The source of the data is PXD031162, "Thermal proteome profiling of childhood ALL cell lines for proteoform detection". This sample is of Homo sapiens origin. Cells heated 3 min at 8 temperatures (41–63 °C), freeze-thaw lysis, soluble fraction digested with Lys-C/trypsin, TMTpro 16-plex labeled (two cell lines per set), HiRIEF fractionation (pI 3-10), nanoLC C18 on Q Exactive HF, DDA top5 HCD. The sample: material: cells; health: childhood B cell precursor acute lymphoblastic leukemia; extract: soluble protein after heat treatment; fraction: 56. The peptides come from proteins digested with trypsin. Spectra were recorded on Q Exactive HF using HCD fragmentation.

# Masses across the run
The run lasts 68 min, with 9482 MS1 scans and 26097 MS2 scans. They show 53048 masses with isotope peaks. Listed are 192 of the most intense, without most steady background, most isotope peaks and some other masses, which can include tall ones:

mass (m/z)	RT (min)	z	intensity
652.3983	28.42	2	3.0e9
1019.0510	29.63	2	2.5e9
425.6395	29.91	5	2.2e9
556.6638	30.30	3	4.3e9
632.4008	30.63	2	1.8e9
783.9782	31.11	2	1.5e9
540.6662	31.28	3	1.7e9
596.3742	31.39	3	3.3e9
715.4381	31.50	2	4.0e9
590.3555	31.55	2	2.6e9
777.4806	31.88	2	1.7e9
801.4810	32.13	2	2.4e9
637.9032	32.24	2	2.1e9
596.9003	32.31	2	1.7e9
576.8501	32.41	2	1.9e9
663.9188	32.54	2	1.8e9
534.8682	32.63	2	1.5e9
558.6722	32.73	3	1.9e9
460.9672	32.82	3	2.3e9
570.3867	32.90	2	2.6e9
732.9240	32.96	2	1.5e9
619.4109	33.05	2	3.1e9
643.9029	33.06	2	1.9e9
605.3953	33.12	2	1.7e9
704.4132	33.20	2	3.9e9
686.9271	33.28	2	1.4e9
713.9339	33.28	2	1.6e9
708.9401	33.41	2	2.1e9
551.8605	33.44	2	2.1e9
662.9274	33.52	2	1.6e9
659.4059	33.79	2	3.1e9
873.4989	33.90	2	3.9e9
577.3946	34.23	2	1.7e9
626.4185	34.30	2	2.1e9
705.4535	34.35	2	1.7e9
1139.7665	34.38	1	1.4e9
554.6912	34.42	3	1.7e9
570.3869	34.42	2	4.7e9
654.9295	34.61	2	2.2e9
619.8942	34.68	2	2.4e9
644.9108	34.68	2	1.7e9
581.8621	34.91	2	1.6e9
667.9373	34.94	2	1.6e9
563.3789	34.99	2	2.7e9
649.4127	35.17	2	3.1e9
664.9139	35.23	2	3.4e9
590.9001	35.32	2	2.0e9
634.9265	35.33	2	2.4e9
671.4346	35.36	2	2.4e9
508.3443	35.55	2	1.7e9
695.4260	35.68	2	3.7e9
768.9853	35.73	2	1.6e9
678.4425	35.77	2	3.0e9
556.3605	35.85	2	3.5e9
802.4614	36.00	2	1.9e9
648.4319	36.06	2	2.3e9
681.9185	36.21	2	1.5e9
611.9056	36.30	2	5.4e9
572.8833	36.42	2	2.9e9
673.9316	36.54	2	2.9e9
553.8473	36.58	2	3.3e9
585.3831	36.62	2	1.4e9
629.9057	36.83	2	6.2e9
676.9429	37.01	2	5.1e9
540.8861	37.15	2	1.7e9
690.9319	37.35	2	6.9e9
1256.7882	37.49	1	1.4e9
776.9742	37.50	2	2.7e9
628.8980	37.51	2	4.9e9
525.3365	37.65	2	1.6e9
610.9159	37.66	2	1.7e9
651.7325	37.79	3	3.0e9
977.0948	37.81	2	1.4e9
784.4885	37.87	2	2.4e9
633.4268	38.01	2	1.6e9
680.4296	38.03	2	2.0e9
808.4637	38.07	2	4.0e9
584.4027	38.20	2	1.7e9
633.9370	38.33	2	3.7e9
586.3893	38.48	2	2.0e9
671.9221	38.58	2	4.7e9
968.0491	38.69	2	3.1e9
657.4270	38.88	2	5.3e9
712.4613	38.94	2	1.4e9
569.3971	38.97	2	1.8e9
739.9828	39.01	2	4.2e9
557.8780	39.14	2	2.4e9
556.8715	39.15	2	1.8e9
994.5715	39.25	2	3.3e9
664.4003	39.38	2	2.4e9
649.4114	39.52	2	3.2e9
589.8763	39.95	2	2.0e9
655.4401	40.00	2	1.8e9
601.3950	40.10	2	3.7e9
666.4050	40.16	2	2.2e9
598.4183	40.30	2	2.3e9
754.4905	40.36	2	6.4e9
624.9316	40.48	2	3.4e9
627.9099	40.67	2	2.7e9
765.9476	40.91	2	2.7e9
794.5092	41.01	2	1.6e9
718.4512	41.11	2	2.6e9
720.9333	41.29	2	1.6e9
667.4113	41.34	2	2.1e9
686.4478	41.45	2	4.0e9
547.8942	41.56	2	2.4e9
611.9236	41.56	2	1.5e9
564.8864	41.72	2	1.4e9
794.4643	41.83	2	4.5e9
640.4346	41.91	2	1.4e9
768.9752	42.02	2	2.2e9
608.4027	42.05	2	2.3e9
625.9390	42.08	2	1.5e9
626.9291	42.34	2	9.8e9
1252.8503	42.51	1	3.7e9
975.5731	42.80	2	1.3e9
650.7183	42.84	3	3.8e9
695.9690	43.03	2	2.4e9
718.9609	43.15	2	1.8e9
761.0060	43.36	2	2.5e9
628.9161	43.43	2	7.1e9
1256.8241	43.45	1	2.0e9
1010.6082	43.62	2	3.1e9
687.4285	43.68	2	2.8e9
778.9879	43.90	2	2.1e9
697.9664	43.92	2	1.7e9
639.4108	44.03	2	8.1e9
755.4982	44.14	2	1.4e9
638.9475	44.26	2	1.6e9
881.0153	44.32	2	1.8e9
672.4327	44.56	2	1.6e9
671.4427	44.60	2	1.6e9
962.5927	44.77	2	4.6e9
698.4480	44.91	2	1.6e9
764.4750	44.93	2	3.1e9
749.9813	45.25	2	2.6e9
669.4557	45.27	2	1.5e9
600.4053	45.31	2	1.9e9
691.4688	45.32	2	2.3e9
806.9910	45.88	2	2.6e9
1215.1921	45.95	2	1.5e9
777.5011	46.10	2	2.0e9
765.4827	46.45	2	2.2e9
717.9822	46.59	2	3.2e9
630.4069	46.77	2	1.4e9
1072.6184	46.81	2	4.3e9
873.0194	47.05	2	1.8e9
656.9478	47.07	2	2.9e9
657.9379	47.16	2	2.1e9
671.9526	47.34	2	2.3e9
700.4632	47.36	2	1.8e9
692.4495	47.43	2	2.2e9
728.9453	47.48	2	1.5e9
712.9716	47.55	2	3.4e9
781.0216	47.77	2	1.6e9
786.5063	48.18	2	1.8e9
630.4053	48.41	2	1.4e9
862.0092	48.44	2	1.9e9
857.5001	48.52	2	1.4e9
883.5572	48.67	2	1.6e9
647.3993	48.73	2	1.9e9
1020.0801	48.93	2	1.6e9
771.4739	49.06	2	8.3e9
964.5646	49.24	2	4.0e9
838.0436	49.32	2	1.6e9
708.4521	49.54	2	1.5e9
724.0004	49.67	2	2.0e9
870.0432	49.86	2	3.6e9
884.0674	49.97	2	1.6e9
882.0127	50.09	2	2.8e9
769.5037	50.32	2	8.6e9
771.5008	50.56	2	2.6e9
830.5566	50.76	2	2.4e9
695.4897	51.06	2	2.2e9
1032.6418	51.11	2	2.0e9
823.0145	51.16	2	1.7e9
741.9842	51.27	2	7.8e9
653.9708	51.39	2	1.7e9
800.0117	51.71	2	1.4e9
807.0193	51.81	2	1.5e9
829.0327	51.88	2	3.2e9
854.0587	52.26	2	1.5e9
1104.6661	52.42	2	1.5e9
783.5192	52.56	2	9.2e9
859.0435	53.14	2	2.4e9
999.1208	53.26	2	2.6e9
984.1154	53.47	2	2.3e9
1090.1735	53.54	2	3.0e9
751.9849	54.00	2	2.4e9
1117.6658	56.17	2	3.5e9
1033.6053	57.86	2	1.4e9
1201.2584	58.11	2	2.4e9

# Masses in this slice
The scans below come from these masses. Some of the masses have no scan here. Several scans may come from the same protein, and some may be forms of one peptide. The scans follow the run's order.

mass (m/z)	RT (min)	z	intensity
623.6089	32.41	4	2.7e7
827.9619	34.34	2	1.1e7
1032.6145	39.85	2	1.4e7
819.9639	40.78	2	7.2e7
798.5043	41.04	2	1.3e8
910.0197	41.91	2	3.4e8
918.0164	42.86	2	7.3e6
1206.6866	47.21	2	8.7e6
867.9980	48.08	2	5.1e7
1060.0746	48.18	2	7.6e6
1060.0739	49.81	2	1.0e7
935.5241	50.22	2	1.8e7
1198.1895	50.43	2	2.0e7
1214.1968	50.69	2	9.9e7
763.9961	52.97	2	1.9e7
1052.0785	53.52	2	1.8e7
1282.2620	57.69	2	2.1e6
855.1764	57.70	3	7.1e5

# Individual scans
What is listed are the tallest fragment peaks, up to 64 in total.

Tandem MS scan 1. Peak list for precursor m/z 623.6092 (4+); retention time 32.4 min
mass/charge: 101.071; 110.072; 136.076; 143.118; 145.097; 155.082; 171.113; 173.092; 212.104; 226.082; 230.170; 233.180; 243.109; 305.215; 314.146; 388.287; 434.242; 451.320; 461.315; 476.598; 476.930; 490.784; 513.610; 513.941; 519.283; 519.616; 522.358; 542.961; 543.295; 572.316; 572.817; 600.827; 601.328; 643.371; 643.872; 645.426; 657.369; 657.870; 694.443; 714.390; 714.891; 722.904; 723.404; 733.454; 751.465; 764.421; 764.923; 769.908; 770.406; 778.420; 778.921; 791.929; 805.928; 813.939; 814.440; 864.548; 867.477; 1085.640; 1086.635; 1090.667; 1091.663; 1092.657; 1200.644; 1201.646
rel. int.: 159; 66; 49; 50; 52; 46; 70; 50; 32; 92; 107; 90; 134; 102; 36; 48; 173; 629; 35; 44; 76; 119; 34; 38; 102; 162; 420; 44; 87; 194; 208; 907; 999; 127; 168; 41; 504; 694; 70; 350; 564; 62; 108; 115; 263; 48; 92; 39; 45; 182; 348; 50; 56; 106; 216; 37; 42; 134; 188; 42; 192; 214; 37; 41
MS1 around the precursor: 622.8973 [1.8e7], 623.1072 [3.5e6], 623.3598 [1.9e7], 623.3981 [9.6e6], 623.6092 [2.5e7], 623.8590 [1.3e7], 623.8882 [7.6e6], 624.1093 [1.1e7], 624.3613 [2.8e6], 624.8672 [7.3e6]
Interpretation: (tmtpro)-RPHGDIYGINQALGATAK(tmtpro) as its M+1 isotope 0.99
From: Diacylglycerol kinase alpha (DGKA, P23743)
Labelled peaks: imm Q = 101.071; imm H = 110.072; imm Y = 136.076; int GI-CO = 143.118; int AT-CO = 145.097; int AT-H2O = 155.082; int GI = 171.113; int AT = 173.092; int NQ = 243.109; intact tag = 305.215; int NQA = 314.146; b5^2 = 434.242; y1 = 451.320; b1 = 461.315; b10^3 = 476.598; b10^3 13C = 476.930; b6^2 = 490.784; b11^3 = 519.283; b11^3 13C = 519.616; y2 = 522.358; b12^3 = 542.961; b12^3 13C = 543.295; b7^2 = 572.316; b7^2 13C = 572.817; b8^2 = 600.827; b8^2 13C = 601.328; b9^2 = 657.369; b9^2 13C = 657.870; y4 = 694.443; b10^2 = 714.390; b10^2 13C = 714.891; y5-H2O = 733.454; y5 = 751.465; b11-NH3^2 = 769.908; b11-NH3^2 13C = 770.406; b11^2 = 778.420; b11^2 13C = 778.921; b12^2 = 813.939; b12^2 13C = 814.440; y6 = 864.548; b5 = 867.477; b8 = 1200.644; b8 13C = 1201.646

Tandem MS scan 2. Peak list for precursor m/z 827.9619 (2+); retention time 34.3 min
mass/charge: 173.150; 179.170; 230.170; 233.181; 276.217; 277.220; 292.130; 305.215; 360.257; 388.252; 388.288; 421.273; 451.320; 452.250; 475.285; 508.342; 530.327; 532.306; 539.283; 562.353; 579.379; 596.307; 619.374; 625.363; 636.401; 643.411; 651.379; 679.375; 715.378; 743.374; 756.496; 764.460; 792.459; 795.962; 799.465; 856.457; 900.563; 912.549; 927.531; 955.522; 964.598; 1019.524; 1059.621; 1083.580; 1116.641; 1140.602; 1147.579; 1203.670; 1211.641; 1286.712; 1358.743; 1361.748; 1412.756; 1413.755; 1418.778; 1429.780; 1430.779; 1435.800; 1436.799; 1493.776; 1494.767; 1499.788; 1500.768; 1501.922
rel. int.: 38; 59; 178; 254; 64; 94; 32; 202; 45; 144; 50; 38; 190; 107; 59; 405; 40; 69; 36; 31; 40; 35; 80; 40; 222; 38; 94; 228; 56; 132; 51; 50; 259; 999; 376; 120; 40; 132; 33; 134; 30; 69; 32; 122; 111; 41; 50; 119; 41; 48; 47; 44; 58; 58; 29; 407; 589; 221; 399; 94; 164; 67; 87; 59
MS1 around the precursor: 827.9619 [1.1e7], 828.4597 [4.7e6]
Interpretation: (tmtpro)-M(ox)SGFIYQGK(tmtpro) 0.99
From: Rho guanine nucleotide exchange factor 7 (ARHGEF7, Q14155) (or a close relative)
Labelled peaks: int SGF = 292.130; intact tag = 305.215; y1 = 451.320; b1 = 452.250; b2-CH4SO = 475.285; y2 = 508.342; b3-CH4SO = 532.306; b2 = 539.283; b3 = 596.307; y3-NH3 = 619.374; y3 = 636.401; b4-CH4SO = 679.375; a4 = 715.378; b4 = 743.374; b5-CH4SO = 792.459; prec-CH4SO^2 = 795.962; y4 = 799.465; b5 = 856.457; y5 = 912.549; b6-CH4SO = 955.522; b6 = 1019.524; y6 = 1059.621; b7-CH4SO = 1083.580; y7 = 1116.641; b8-CH4SO = 1140.602; b7 = 1147.579; y8 = 1203.670

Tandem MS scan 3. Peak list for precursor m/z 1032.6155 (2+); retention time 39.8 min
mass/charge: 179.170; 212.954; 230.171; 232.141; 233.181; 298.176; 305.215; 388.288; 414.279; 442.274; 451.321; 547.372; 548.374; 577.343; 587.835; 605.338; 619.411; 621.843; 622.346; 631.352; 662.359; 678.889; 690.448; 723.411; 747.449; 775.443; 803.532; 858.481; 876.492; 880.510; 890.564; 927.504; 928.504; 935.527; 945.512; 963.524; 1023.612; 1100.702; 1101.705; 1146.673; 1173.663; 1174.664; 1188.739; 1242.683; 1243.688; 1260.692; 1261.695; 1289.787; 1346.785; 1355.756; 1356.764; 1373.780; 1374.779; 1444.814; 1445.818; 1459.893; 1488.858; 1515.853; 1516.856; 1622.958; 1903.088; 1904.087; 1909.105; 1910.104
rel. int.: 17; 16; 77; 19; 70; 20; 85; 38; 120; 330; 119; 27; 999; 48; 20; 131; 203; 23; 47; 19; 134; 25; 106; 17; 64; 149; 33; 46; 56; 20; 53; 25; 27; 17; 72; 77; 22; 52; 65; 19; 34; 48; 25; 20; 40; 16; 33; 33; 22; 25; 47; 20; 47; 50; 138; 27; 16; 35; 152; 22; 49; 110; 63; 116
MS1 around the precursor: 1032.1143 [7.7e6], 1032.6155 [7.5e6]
Interpretation: (tmtpro)-HYGITSPISLAAPK(tmtpro) as its M+1 isotope 0.99
From: Poly(A) polymerase alpha (PAPOLA, P51003)
Labelled peaks: int SPI = 298.176; intact tag = 305.215; a1 = 414.279; b1 = 442.274; y1 = 451.321; y2 = 548.374; a2 = 577.343; b2 = 605.338; y3 = 619.411; b9-H2O^2 = 621.843; b9-H2O^2 13C = 622.346; b3 = 662.359; y4 = 690.448; a4 = 747.449; b4 = 775.443; y5 = 803.532; b5-H2O = 858.481; b5 = 876.492; y6 = 890.564; a6 = 935.527; b6-H2O = 945.512; b6 = 963.524; y8 = 1100.702; y8 13C = 1101.705; b8 = 1173.663; b8 13C = 1174.664; b9-H2O = 1242.683; b9-H2O 13C = 1243.688; b9 = 1260.692; b9 13C = 1261.695; b10-H2O = 1355.756; b10-H2O 13C = 1356.764; b10 = 1373.780; b10 13C = 1374.779; b11 = 1444.814; b11 13C = 1445.818; b12 = 1515.853; b12 13C = 1516.856

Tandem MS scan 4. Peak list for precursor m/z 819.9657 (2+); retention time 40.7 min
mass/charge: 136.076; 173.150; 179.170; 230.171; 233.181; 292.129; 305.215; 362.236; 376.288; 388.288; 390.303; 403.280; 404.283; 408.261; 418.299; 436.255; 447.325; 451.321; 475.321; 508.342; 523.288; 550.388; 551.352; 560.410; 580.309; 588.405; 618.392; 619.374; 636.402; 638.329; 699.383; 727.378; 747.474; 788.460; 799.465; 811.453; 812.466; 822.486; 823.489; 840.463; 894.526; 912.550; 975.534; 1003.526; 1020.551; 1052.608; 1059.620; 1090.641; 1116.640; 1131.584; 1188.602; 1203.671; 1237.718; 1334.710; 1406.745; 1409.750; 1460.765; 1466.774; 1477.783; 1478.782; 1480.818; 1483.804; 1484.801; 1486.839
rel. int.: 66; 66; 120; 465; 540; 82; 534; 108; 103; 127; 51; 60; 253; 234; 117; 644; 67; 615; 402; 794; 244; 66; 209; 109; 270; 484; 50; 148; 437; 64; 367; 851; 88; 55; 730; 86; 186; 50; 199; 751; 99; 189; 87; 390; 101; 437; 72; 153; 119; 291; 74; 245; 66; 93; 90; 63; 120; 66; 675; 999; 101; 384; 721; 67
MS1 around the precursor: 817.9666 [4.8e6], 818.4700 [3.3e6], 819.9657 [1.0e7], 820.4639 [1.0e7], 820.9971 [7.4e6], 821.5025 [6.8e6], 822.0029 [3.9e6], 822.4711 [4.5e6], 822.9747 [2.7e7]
Against scan 2, this peptide measures about 15.99 Da lighter. Shared peaks include scan 2's y1, y2, y3, y4, y5, y6, y7 and y8. Shifted by that mass: that scan's b1 to 436.255, b2 to 523.288, b3 to 580.309, b4 to 727.378, b5 to 840.463.
Interpretation: (tmtpro)-MSGFIYQGK(tmtpro) 0.99
From: Rho guanine nucleotide exchange factor 7 (ARHGEF7, Q14155) (or a close relative)
Labelled peaks: imm Y = 136.076; int YQ = 292.129; intact tag = 305.215; a1 = 408.261; b1 = 436.255; y1 = 451.321; y2 = 508.342; b2 = 523.288; b3 = 580.309; y3-H2O = 618.392; y3-NH3 = 619.374; y3 = 636.402; a4 = 699.383; b4 = 727.378; y4 = 799.465; prec-NH3^2 = 811.453; a5 = 812.466; b5 = 840.463; y5 = 912.550; a6 = 975.534; b6 = 1003.526; y6 = 1059.620; y7 = 1116.640; b7 = 1131.584; b8 = 1188.602; y8 = 1203.671

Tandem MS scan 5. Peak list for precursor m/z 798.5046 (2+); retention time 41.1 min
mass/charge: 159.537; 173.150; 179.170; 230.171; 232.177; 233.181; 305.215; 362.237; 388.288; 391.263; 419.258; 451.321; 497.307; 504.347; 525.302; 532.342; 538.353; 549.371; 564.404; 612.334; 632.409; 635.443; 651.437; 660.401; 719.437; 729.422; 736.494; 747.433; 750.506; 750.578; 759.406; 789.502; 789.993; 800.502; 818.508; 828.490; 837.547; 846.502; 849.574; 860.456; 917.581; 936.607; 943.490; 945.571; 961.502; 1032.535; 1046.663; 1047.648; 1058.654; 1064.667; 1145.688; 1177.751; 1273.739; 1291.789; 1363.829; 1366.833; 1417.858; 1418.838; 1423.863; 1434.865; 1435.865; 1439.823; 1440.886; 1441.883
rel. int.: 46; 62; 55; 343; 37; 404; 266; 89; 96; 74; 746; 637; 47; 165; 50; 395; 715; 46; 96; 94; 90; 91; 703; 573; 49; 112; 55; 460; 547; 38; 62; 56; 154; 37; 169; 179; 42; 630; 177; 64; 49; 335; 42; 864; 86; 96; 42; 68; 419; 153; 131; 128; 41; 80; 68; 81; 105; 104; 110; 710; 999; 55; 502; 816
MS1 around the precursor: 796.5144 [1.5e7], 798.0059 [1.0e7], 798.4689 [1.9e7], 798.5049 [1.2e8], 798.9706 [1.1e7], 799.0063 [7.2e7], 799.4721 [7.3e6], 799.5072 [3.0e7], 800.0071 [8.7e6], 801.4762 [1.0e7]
Interpretation: (tmtpro)-NLQSVVLSK(tmtpro) 0.99
From: DNA mismatch repair protein Msh2 (MSH2, P43246)
Labelled peaks: intact tag = 305.215; a1 = 391.263; b1 = 419.258; y1 = 451.321; a2 = 504.347; b2 = 532.342; y2 = 538.353; a3 = 632.409; y3 = 651.437; b3 = 660.401; a4 = 719.437; b4-H2O = 729.422; b4 = 747.433; y4 = 750.506; prec-H2O^2 = 789.502; prec-NH3^2 = 789.993; a5 = 818.508; b5-H2O = 828.490; b5 = 846.502; y5 = 849.574; a6 = 917.581; y6 = 936.607; b6 = 945.571; y7-H2O = 1046.663; y7-NH3 = 1047.648; b7 = 1058.654; y7 = 1064.667; b8 = 1145.688; y8 = 1177.751

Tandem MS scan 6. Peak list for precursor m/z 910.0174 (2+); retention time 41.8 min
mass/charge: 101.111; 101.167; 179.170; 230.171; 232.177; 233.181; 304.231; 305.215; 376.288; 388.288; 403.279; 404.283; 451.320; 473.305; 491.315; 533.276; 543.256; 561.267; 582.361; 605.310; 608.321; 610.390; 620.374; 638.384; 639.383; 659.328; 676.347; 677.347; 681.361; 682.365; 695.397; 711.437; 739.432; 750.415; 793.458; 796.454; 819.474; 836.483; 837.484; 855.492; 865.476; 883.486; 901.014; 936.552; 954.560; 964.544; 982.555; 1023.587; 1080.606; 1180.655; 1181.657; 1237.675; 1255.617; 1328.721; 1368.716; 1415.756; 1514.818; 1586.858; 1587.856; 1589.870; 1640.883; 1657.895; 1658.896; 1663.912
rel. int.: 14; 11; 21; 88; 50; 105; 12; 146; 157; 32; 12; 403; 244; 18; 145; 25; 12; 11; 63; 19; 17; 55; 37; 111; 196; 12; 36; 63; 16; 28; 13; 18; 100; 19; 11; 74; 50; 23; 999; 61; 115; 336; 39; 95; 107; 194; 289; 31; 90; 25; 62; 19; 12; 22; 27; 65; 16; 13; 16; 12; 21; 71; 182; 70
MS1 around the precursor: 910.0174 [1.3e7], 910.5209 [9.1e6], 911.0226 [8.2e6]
Interpretation: (tmtpro)-VSFTGSVPTGMK(tmtpro) 0.99
From: 4-trimethylaminobutyraldehyde dehydrogenase (ALDH9A1, P49189)
Labelled peaks: intact tag = 305.215; a1 = 376.288; b1 = 404.283; y1 = 451.320; b2-H2O = 473.305; b2 = 491.315; y2 = 582.361; a3 = 610.390; b3-H2O = 620.374; b3 = 638.384; y3 = 639.383; a4 = 711.437; b4 = 739.432; b5 = 796.454; y5-H2O = 819.474; y5 = 837.484; a6 = 855.492; b6-H2O = 865.476; b6 = 883.486; prec-H2O^2 = 901.014; y6 = 936.552; a7 = 954.560; b7-H2O = 964.544; b7 = 982.555; y7 = 1023.587; y8 = 1080.606; b9 = 1180.655; y9 = 1181.657; b10 = 1237.675; y10 = 1328.721; b11 = 1368.716; y11 = 1415.756

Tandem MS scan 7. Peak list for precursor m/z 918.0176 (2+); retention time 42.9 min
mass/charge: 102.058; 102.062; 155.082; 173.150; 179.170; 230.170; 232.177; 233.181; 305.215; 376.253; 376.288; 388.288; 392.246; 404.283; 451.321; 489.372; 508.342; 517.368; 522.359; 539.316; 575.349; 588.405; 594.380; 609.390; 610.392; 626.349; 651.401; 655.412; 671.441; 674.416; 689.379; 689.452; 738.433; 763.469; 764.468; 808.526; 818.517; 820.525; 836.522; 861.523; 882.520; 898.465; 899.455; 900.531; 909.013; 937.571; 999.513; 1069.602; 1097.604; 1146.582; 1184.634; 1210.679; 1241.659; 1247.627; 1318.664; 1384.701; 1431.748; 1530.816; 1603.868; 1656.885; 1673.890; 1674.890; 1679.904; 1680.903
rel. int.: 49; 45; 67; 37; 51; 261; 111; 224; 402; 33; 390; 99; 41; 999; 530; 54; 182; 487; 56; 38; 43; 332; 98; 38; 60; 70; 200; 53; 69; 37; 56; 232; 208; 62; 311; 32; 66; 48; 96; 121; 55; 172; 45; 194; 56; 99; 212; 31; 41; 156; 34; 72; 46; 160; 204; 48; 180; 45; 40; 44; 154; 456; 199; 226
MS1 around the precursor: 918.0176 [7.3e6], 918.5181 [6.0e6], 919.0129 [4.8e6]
Interpretation: (tmtpro)-VIATFTC(cam)SGE(me)K(tmtpro) 0.90
From: 4-trimethylaminobutyraldehyde dehydrogenase (ALDH9A1, P49189)
Labelled peaks: intact tag = 305.215; a1 = 376.288; b1 = 404.283; y1 = 451.321; a2 = 489.372; b2 = 517.368; b3 = 588.405; y2 = 594.380; y3 = 651.401; b4-H2O = 671.441; b4 = 689.452; y4 = 738.433; a5 = 808.526; b5-H2O = 818.517; b5 = 836.522; y5 = 898.465; prec-H2O^2 = 909.013; b6 = 937.571; y6 = 999.513; a7 = 1069.602; b7 = 1097.604; y7 = 1146.582; b8 = 1184.634; b9 = 1241.659; y8 = 1247.627; y9 = 1318.664; b10 = 1384.701; y10 = 1431.748

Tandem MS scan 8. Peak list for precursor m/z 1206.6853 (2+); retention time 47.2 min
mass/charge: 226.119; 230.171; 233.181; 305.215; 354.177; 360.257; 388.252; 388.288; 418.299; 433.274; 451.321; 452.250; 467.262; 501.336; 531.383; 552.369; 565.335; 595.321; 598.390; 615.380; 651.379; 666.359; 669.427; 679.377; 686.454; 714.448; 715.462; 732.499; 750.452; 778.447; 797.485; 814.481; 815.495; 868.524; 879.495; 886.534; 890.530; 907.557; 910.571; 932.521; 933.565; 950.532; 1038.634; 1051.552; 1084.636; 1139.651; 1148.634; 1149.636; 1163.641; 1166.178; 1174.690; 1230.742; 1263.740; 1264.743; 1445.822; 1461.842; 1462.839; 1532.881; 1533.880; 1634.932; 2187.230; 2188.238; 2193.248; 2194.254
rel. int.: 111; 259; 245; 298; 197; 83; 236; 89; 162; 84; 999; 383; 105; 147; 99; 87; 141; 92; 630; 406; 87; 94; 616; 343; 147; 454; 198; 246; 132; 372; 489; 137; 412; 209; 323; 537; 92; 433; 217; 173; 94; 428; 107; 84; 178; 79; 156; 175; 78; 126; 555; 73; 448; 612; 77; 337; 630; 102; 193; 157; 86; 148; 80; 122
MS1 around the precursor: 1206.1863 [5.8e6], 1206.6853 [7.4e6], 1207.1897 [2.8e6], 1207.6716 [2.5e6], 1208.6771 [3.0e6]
Interpretation: (tmtpro)-M(ox)LNVTAPTPQQLQAFK(tmtpro) as its M+1 isotope 0.90
From: Serine/threonine-protein kinase B-raf (BRAF, P15056)
Labelled peaks: int PQ = 226.119; intact tag = 305.215; int PQQ = 354.177; y1 = 451.321; b1 = 452.250; int PQQL = 467.262; b2-CH4SO = 501.336; b2 = 565.335; int PQQLQ = 595.321; y2 = 598.390; b3-CH4SO = 615.380; a3 = 651.379; int PQQLQA = 666.359; y3 = 669.427; b3 = 679.377; b4-CH4SO = 714.448; a4 = 750.452; b4 = 778.447; y4 = 797.485; b5-CH4SO = 815.495; b5 = 879.495; b6-CH4SO = 886.534; y5 = 910.571; b6-H2O = 932.521; b6 = 950.532; y6 = 1038.634; b8-CH4SO = 1084.636; b8 = 1148.634; b8 13C = 1149.636; y8 = 1263.740; y8 13C = 1264.743; y10 = 1461.842; y10 13C = 1462.839; y11 = 1532.881; y11 13C = 1533.880

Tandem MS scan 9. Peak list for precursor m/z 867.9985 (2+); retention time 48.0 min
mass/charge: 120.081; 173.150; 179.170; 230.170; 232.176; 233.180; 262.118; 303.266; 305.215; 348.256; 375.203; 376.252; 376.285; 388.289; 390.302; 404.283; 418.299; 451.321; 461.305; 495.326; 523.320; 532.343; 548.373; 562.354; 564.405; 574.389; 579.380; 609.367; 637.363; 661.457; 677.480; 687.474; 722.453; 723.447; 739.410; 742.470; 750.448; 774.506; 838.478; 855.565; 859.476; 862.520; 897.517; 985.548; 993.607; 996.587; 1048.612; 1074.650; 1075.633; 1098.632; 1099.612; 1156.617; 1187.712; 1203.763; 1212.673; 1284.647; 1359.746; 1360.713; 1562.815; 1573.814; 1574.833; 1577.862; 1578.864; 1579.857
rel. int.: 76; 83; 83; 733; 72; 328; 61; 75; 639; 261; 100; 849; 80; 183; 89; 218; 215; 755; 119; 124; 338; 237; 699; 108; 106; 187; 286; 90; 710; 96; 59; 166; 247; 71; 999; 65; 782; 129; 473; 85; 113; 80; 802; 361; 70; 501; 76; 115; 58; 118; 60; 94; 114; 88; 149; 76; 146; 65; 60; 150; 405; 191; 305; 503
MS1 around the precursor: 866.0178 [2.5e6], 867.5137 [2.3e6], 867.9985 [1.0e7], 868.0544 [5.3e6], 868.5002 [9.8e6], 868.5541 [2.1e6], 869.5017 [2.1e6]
Interpretation: (tmtpro)-AFNLFVC(cam)QK(tmtpro) 0.99
From: DNA damage-binding protein 1 (DDB1, Q16531)
Labelled peaks: imm F = 120.081; int FN = 262.118; intact tag = 305.215; a1 = 348.256; int FNL = 375.203; b1 = 376.252; y1 = 451.321; a2 = 495.326; b2 = 523.320; y2-NH3 = 562.354; y2 = 579.380; a3 = 609.367; b3 = 637.363; a4 = 722.453; y3 = 739.410; b4 = 750.448; y4 = 838.478; b5 = 897.517; y5 = 985.548; b6 = 996.587; y6 = 1098.632; b7 = 1156.617; y7 = 1212.673; y8 = 1359.746

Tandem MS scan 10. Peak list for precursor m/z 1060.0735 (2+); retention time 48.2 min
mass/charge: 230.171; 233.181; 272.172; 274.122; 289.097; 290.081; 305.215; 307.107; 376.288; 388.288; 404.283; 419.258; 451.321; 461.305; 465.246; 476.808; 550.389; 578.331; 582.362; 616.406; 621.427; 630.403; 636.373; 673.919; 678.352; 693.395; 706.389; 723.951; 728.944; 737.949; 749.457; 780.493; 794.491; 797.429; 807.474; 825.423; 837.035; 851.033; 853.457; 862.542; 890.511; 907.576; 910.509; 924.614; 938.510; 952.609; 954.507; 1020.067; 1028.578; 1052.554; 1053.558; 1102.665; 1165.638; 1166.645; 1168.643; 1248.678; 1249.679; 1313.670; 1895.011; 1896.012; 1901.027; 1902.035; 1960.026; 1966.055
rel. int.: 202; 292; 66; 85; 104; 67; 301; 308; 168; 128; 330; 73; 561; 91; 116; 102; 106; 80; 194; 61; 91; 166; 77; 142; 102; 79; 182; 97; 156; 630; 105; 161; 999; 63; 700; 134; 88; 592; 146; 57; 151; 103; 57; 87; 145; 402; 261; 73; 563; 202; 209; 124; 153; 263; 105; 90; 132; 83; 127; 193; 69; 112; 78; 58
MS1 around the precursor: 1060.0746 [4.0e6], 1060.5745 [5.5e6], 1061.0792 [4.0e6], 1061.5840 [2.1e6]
Interpretation: (tmtpro)-VGGC(cam)FLNLM(ox)PQMK(tmtpro) 0.99
From: Rho guanine nucleotide exchange factor 7 (ARHGEF7, Q14155)
Labelled peaks: intact tag = 305.215; a1 = 376.288; b1 = 404.283; y1 = 451.321; b2 = 461.305; y2 = 582.362; b4 = 678.352; y3-NH3 = 693.395; a5 = 797.429; y4 = 807.474; b5 = 825.423; y5-CH4SO = 890.511; a6 = 910.509; b6 = 938.510; y5 = 954.507; b7 = 1052.554; b7 13C = 1053.558; b8 = 1165.638; b9-CH4SO = 1248.678; b9-CH4SO 13C = 1249.679

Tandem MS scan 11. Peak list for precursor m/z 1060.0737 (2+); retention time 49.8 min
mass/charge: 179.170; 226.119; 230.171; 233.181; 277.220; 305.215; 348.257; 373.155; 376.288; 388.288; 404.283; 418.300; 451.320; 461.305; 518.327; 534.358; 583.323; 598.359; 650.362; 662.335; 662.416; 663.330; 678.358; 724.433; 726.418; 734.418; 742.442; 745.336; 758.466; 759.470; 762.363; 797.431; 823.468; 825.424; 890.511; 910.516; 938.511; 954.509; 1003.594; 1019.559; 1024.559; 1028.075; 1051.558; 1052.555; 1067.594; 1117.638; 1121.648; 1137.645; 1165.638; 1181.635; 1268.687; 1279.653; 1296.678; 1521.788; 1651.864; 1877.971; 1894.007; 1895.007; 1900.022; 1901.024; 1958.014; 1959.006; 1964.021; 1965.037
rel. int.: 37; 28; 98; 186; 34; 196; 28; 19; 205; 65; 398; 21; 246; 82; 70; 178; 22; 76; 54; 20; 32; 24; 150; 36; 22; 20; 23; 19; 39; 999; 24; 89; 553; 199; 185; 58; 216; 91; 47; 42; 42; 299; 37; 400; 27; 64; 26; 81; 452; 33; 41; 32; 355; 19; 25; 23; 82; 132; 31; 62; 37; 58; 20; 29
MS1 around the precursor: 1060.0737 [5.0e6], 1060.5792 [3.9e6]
The same precursor as scan 10, but 2 min later. A modification may sit on another residue here, which would move the fragments between the two sites. The peaks in common include scan 10's b2, b4, b5, b6, b7, b8, y1 and y5.
Interpretation: (tmtpro)-VGGC(cam)FLNLMPQM(ox)K(tmtpro) 0.99
From: Rho guanine nucleotide exchange factor 7 (ARHGEF7, Q14155)
Labelled peaks: int PQ = 226.119; intact tag = 305.215; int PQM(ox) = 373.155; a1 = 376.288; b1 = 404.283; y1 = 451.320; b2 = 461.305; b3 = 518.327; y2-CH4SO = 534.358; y2 = 598.359; a4 = 650.362; y3-CH4SO = 662.416; b4 = 678.358; y3 = 726.418; y4-CH4SO = 759.470; a5 = 797.431; y4 = 823.468; b5 = 825.424; y5-CH4SO = 890.511; a6 = 910.516; b6 = 938.511; y5 = 954.509; y6-CH4SO = 1003.594; a7 = 1024.559; prec-CH4SO^2 = 1028.075; prec-NH3^2 = 1051.558; b7 = 1052.555; y6 = 1067.594; y7-CH4SO = 1117.638; a8 = 1137.645; b8 = 1165.638; y7 = 1181.635; a9 = 1268.687; b9-NH3 = 1279.653; b9 = 1296.678; b11 = 1521.788; y12-CH4SO = 1651.864

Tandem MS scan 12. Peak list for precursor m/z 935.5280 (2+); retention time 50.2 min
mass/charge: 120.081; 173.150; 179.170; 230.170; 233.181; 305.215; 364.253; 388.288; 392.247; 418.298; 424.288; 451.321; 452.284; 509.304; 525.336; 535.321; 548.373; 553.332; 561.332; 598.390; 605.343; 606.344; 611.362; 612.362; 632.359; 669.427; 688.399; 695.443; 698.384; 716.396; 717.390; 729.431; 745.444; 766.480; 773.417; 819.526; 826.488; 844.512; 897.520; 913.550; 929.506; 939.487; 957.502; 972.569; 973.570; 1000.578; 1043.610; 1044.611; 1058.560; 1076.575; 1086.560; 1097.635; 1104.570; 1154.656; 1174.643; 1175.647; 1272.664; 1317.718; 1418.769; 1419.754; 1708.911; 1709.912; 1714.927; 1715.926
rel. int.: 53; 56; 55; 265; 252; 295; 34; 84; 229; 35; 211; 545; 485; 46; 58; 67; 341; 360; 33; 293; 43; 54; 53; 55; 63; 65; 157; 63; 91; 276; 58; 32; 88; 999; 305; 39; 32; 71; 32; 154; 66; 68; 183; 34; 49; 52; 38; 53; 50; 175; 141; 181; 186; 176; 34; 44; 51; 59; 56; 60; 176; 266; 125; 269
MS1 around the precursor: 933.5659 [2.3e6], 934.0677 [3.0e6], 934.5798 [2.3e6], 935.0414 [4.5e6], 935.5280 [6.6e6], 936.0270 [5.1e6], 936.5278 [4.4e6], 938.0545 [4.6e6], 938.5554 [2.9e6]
Interpretation: (tmtpro)-FTYGPSFPAFK(tmtpro) 0.99
From: Ral GTPase-activating protein subunit beta (RALGAPB, Q86X10)
Labelled peaks: imm F = 120.081; intact tag = 305.215; a1 = 424.288; y1 = 451.321; b1 = 452.284; a2 = 525.336; b2-H2O = 535.321; b2 = 553.332; y2 = 598.390; y3 = 669.427; a3 = 688.399; b3-H2O = 698.384; b3 = 716.396; y4 = 766.480; b4 = 773.417; y5 = 913.550; a6 = 929.506; b6-H2O = 939.487; b6 = 957.502; y6 = 1000.578; a7 = 1076.575; b7-H2O = 1086.560; y7 = 1097.635; b7 = 1104.570; y8 = 1154.656; b9 = 1272.664; y9 = 1317.718; y10 = 1418.769

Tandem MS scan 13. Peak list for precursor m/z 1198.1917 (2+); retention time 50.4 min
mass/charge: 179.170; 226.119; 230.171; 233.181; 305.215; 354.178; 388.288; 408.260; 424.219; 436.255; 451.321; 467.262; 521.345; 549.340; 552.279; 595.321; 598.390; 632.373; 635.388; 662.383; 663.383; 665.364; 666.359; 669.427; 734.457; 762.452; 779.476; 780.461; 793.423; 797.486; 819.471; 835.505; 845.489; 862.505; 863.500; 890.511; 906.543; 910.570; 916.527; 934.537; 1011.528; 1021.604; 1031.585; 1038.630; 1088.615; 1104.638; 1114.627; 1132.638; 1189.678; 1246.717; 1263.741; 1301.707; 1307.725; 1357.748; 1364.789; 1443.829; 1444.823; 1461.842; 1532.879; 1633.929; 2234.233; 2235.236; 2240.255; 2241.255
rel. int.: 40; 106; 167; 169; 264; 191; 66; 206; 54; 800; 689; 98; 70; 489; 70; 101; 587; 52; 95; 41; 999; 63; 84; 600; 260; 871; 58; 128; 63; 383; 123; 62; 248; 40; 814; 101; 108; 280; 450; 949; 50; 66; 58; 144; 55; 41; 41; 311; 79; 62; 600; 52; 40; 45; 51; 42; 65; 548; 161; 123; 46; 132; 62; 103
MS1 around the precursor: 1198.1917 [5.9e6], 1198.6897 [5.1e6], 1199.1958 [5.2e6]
Interpretation: (tmtpro)-MLNVTAPTPQQLQAFK(tmtpro) 0.99
From: Serine/threonine-protein kinase B-raf (BRAF, P15056)
Labelled peaks: int PQ = 226.119; intact tag = 305.215; int PQQ = 354.178; a1 = 408.260; int PTPQ = 424.219; b1 = 436.255; y1 = 451.321; int PQQL = 467.262; a2 = 521.345; b2 = 549.340; int PTPQQ = 552.279; int PQQLQ = 595.321; y2 = 598.390; y8^2 = 632.373; a3 = 635.388; b3 = 663.383; int PTPQQL = 665.364; int PQQLQA = 666.359; y3 = 669.427; a4 = 734.457; b4 = 762.452; y4-H2O = 779.476; y4-NH3 = 780.461; y4 = 797.486; a5 = 835.505; b5-H2O = 845.489; b5 = 863.500; a6 = 906.543; y5 = 910.570; b6-H2O = 916.527; b6 = 934.537; y6-NH3 = 1021.604; b7 = 1031.585; y6 = 1038.630; a8 = 1104.638; b8-H2O = 1114.627; b8 = 1132.638; prec-NH3^2 = 1189.678; y8-NH3 = 1246.717; y8 = 1263.741; b10 = 1357.748; y9 = 1364.789; y10-H2O = 1443.829; y10-NH3 = 1444.823; y10 = 1461.842; y11 = 1532.879; y12 = 1633.929

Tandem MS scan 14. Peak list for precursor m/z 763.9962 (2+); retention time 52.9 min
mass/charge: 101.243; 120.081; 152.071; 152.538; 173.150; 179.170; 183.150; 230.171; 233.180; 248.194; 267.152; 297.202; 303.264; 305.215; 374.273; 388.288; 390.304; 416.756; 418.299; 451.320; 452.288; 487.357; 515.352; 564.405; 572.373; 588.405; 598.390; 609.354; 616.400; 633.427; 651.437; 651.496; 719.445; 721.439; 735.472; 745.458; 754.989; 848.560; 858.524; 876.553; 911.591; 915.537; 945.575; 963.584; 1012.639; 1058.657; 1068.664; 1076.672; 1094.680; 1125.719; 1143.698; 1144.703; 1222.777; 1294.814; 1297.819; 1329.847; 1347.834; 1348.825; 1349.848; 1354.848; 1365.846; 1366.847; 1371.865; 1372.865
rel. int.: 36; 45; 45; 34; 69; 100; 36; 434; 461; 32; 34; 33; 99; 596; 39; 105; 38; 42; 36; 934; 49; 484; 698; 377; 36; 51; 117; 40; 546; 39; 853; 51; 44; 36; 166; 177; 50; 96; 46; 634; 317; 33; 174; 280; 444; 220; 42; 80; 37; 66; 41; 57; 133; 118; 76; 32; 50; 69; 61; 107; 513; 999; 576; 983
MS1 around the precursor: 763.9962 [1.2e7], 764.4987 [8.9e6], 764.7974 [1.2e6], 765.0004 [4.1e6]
Interpretation: (tmtpro)-PITFLSLK(tmtpro) 0.99
From: Ral GTPase-activating protein subunit beta (RALGAPB, Q86X10)
Labelled peaks: imm F = 120.081; intact tag = 305.215; a1 = 374.273; y1 = 451.320; a2 = 487.357; b2 = 515.352; y2 = 564.405; a3 = 588.405; b3-H2O = 598.390; b3 = 616.400; y3-H2O = 633.427; y3 = 651.437; b4-H2O = 745.458; prec-H2O^2 = 754.989; a5 = 848.560; b5 = 876.553; y5 = 911.591; b6-H2O = 945.575; b6 = 963.584; y6 = 1012.639; b7-H2O = 1058.657; b7 = 1076.672; y7 = 1125.719

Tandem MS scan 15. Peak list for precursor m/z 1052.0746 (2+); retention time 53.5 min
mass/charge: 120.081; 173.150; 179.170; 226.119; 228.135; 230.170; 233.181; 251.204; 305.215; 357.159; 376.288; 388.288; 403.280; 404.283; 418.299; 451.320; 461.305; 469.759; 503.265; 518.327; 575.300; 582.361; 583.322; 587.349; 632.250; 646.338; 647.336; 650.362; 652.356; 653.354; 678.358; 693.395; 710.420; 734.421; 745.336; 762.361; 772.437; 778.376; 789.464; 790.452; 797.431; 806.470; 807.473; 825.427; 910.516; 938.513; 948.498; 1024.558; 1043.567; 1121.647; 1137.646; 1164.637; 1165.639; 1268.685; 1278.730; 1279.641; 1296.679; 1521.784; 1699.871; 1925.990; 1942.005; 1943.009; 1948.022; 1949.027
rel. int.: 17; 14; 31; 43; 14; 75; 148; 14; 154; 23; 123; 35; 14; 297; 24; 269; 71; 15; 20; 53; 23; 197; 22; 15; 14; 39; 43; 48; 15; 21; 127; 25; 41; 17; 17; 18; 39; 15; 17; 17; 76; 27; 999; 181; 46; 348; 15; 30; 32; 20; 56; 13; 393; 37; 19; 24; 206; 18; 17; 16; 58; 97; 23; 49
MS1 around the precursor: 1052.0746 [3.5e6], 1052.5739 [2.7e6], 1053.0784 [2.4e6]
Compared with scan 10, this peptide measures about 16.00 Da lighter. Shared peaks include scan 10's b2, b4, b5, b6, b8, y1, y2 and y4.
Interpretation: (tmtpro)-VGGC(cam)FLNLMPQMK(tmtpro) 0.99
From: Rho guanine nucleotide exchange factor 7 (ARHGEF7, Q14155)
Labelled peaks: imm F = 120.081; int PQ = 226.119; int LN = 228.135; intact tag = 305.215; int MPQ = 357.159; a1 = 376.288; b1 = 404.283; y1 = 451.320; b2 = 461.305; b3 = 518.327; y2 = 582.361; y7^2 = 583.322; a4 = 650.362; b4 = 678.358; y3-NH3 = 693.395; y3 = 710.420; y4-H2O = 789.464; y4-NH3 = 790.452; a5 = 797.431; y4 = 807.473; b5 = 825.427; a6 = 910.516; b6 = 938.513; prec-NH3^2 = 1043.567; a8 = 1137.646; b8 = 1165.639; a9 = 1268.685; y8 = 1278.730; b9-NH3 = 1279.641; b9 = 1296.679; b11 = 1521.784; y12 = 1699.871

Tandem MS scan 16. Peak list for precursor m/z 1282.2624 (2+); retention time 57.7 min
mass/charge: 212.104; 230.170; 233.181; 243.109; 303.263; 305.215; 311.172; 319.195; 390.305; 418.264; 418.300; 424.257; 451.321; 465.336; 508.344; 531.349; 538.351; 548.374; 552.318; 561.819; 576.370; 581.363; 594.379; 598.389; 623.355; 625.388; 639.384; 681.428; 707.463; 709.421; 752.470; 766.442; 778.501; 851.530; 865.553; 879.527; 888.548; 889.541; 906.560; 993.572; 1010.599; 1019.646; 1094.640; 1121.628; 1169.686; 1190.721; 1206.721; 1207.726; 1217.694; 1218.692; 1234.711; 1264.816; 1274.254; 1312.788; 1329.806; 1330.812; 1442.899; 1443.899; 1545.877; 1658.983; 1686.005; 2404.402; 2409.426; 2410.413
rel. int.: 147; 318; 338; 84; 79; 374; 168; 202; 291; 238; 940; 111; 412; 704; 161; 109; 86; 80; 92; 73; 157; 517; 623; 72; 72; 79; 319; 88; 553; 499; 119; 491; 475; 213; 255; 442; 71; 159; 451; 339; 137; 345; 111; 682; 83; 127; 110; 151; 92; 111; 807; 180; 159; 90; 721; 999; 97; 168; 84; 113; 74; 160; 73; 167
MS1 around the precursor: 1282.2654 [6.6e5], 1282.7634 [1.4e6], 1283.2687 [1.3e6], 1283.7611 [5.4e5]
Interpretation: (tmtpro)-LYQGINQLPNVIQALE(me)K(tmtpro) 0.90
From: DNA mismatch repair protein Msh2 (MSH2, P43246)
Labelled peaks: int PN = 212.104; int NQ = 243.109; intact tag = 305.215; int PNV = 311.172; a1 = 390.305; b1 = 418.300; int LPNV = 424.257; y1 = 451.321; int PNVIQ = 552.318; y2-H2O = 576.370; b2 = 581.363; y2 = 594.379; int PNVIQA = 623.355; a3 = 681.428; y3 = 707.463; b3 = 709.421; b4 = 766.442; y4 = 778.501; a5 = 851.530; b5 = 879.527; y5-H2O = 888.548; y5-NH3 = 889.541; y5 = 906.560; b6 = 993.572; y6 = 1019.646; b7 = 1121.628; a8 = 1206.721; a8 13C = 1207.726; b8-NH3 = 1217.694; b8-NH3 13C = 1218.692; b8 = 1234.711; y9-NH3 = 1312.788; y9 = 1329.806; y9 13C = 1330.812; y10 = 1442.899; y10 13C = 1443.899

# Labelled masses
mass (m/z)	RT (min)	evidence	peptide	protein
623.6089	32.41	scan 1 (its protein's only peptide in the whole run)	(tmtpro)-RPHGDIYGINQALGATAK(tmtpro) as its M+1 isotope	DGKA (rests on one peptide)
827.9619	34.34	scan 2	(tmtpro)-M(ox)SGFIYQGK(tmtpro)	ARHGEF7 (or a close relative)
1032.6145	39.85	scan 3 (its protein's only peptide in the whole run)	(tmtpro)-HYGITSPISLAAPK(tmtpro) as its M+1 isotope	PAPOLA (rests on one peptide)
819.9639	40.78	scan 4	(tmtpro)-MSGFIYQGK(tmtpro)	ARHGEF7 (or a close relative)
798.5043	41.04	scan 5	(tmtpro)-NLQSVVLSK(tmtpro)	MSH2
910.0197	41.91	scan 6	(tmtpro)-VSFTGSVPTGMK(tmtpro)	ALDH9A1
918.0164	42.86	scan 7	(tmtpro)-VIATFTC(cam)SGE(me)K(tmtpro)	ALDH9A1
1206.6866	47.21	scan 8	(tmtpro)-M(ox)LNVTAPTPQQLQAFK(tmtpro) as its M+1 isotope	BRAF
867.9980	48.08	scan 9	(tmtpro)-AFNLFVC(cam)QK(tmtpro)	DDB1
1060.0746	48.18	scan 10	(tmtpro)-VGGC(cam)FLNLM(ox)PQMK(tmtpro)	ARHGEF7
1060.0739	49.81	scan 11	(tmtpro)-VGGC(cam)FLNLMPQM(ox)K(tmtpro)	ARHGEF7
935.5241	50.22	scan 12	(tmtpro)-FTYGPSFPAFK(tmtpro)	RALGAPB
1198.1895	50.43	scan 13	(tmtpro)-MLNVTAPTPQQLQAFK(tmtpro)	BRAF
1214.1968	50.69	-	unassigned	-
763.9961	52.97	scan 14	(tmtpro)-PITFLSLK(tmtpro)	RALGAPB
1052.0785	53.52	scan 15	(tmtpro)-VGGC(cam)FLNLMPQMK(tmtpro)	ARHGEF7
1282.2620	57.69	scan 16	(tmtpro)-LYQGINQLPNVIQALE(me)K(tmtpro)	MSH2
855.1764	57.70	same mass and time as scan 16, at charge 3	(tmtpro)-LYQGINQLPNVIQALE(me)K(tmtpro)	MSH2

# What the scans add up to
- Scans 2, 4, 10, 11 and 15: 2 peptides of Rho guanine nucleotide exchange factor 7 (ARHGEF7, Q14155). These scans cover residues 346-358 and 517-525 of its 803 residues. 1 of the peptides could also come from a close relative.
- Scans 5 and 16: 2 peptides of DNA mismatch repair protein Msh2 (MSH2, P43246). These scans cover residues 74-82 and 407-423 of its 934 residues.
- Scans 6 and 7: 2 peptides of 4-trimethylaminobutyraldehyde dehydrogenase (ALDH9A1, P49189). These scans cover residues 39-49 and 228-239 of its 494 residues.
- Scans 12 and 14: 2 peptides of Ral GTPase-activating protein subunit beta (RALGAPB, Q86X10). These scans cover residues 251-261 and 652-659 of its 1494 residues.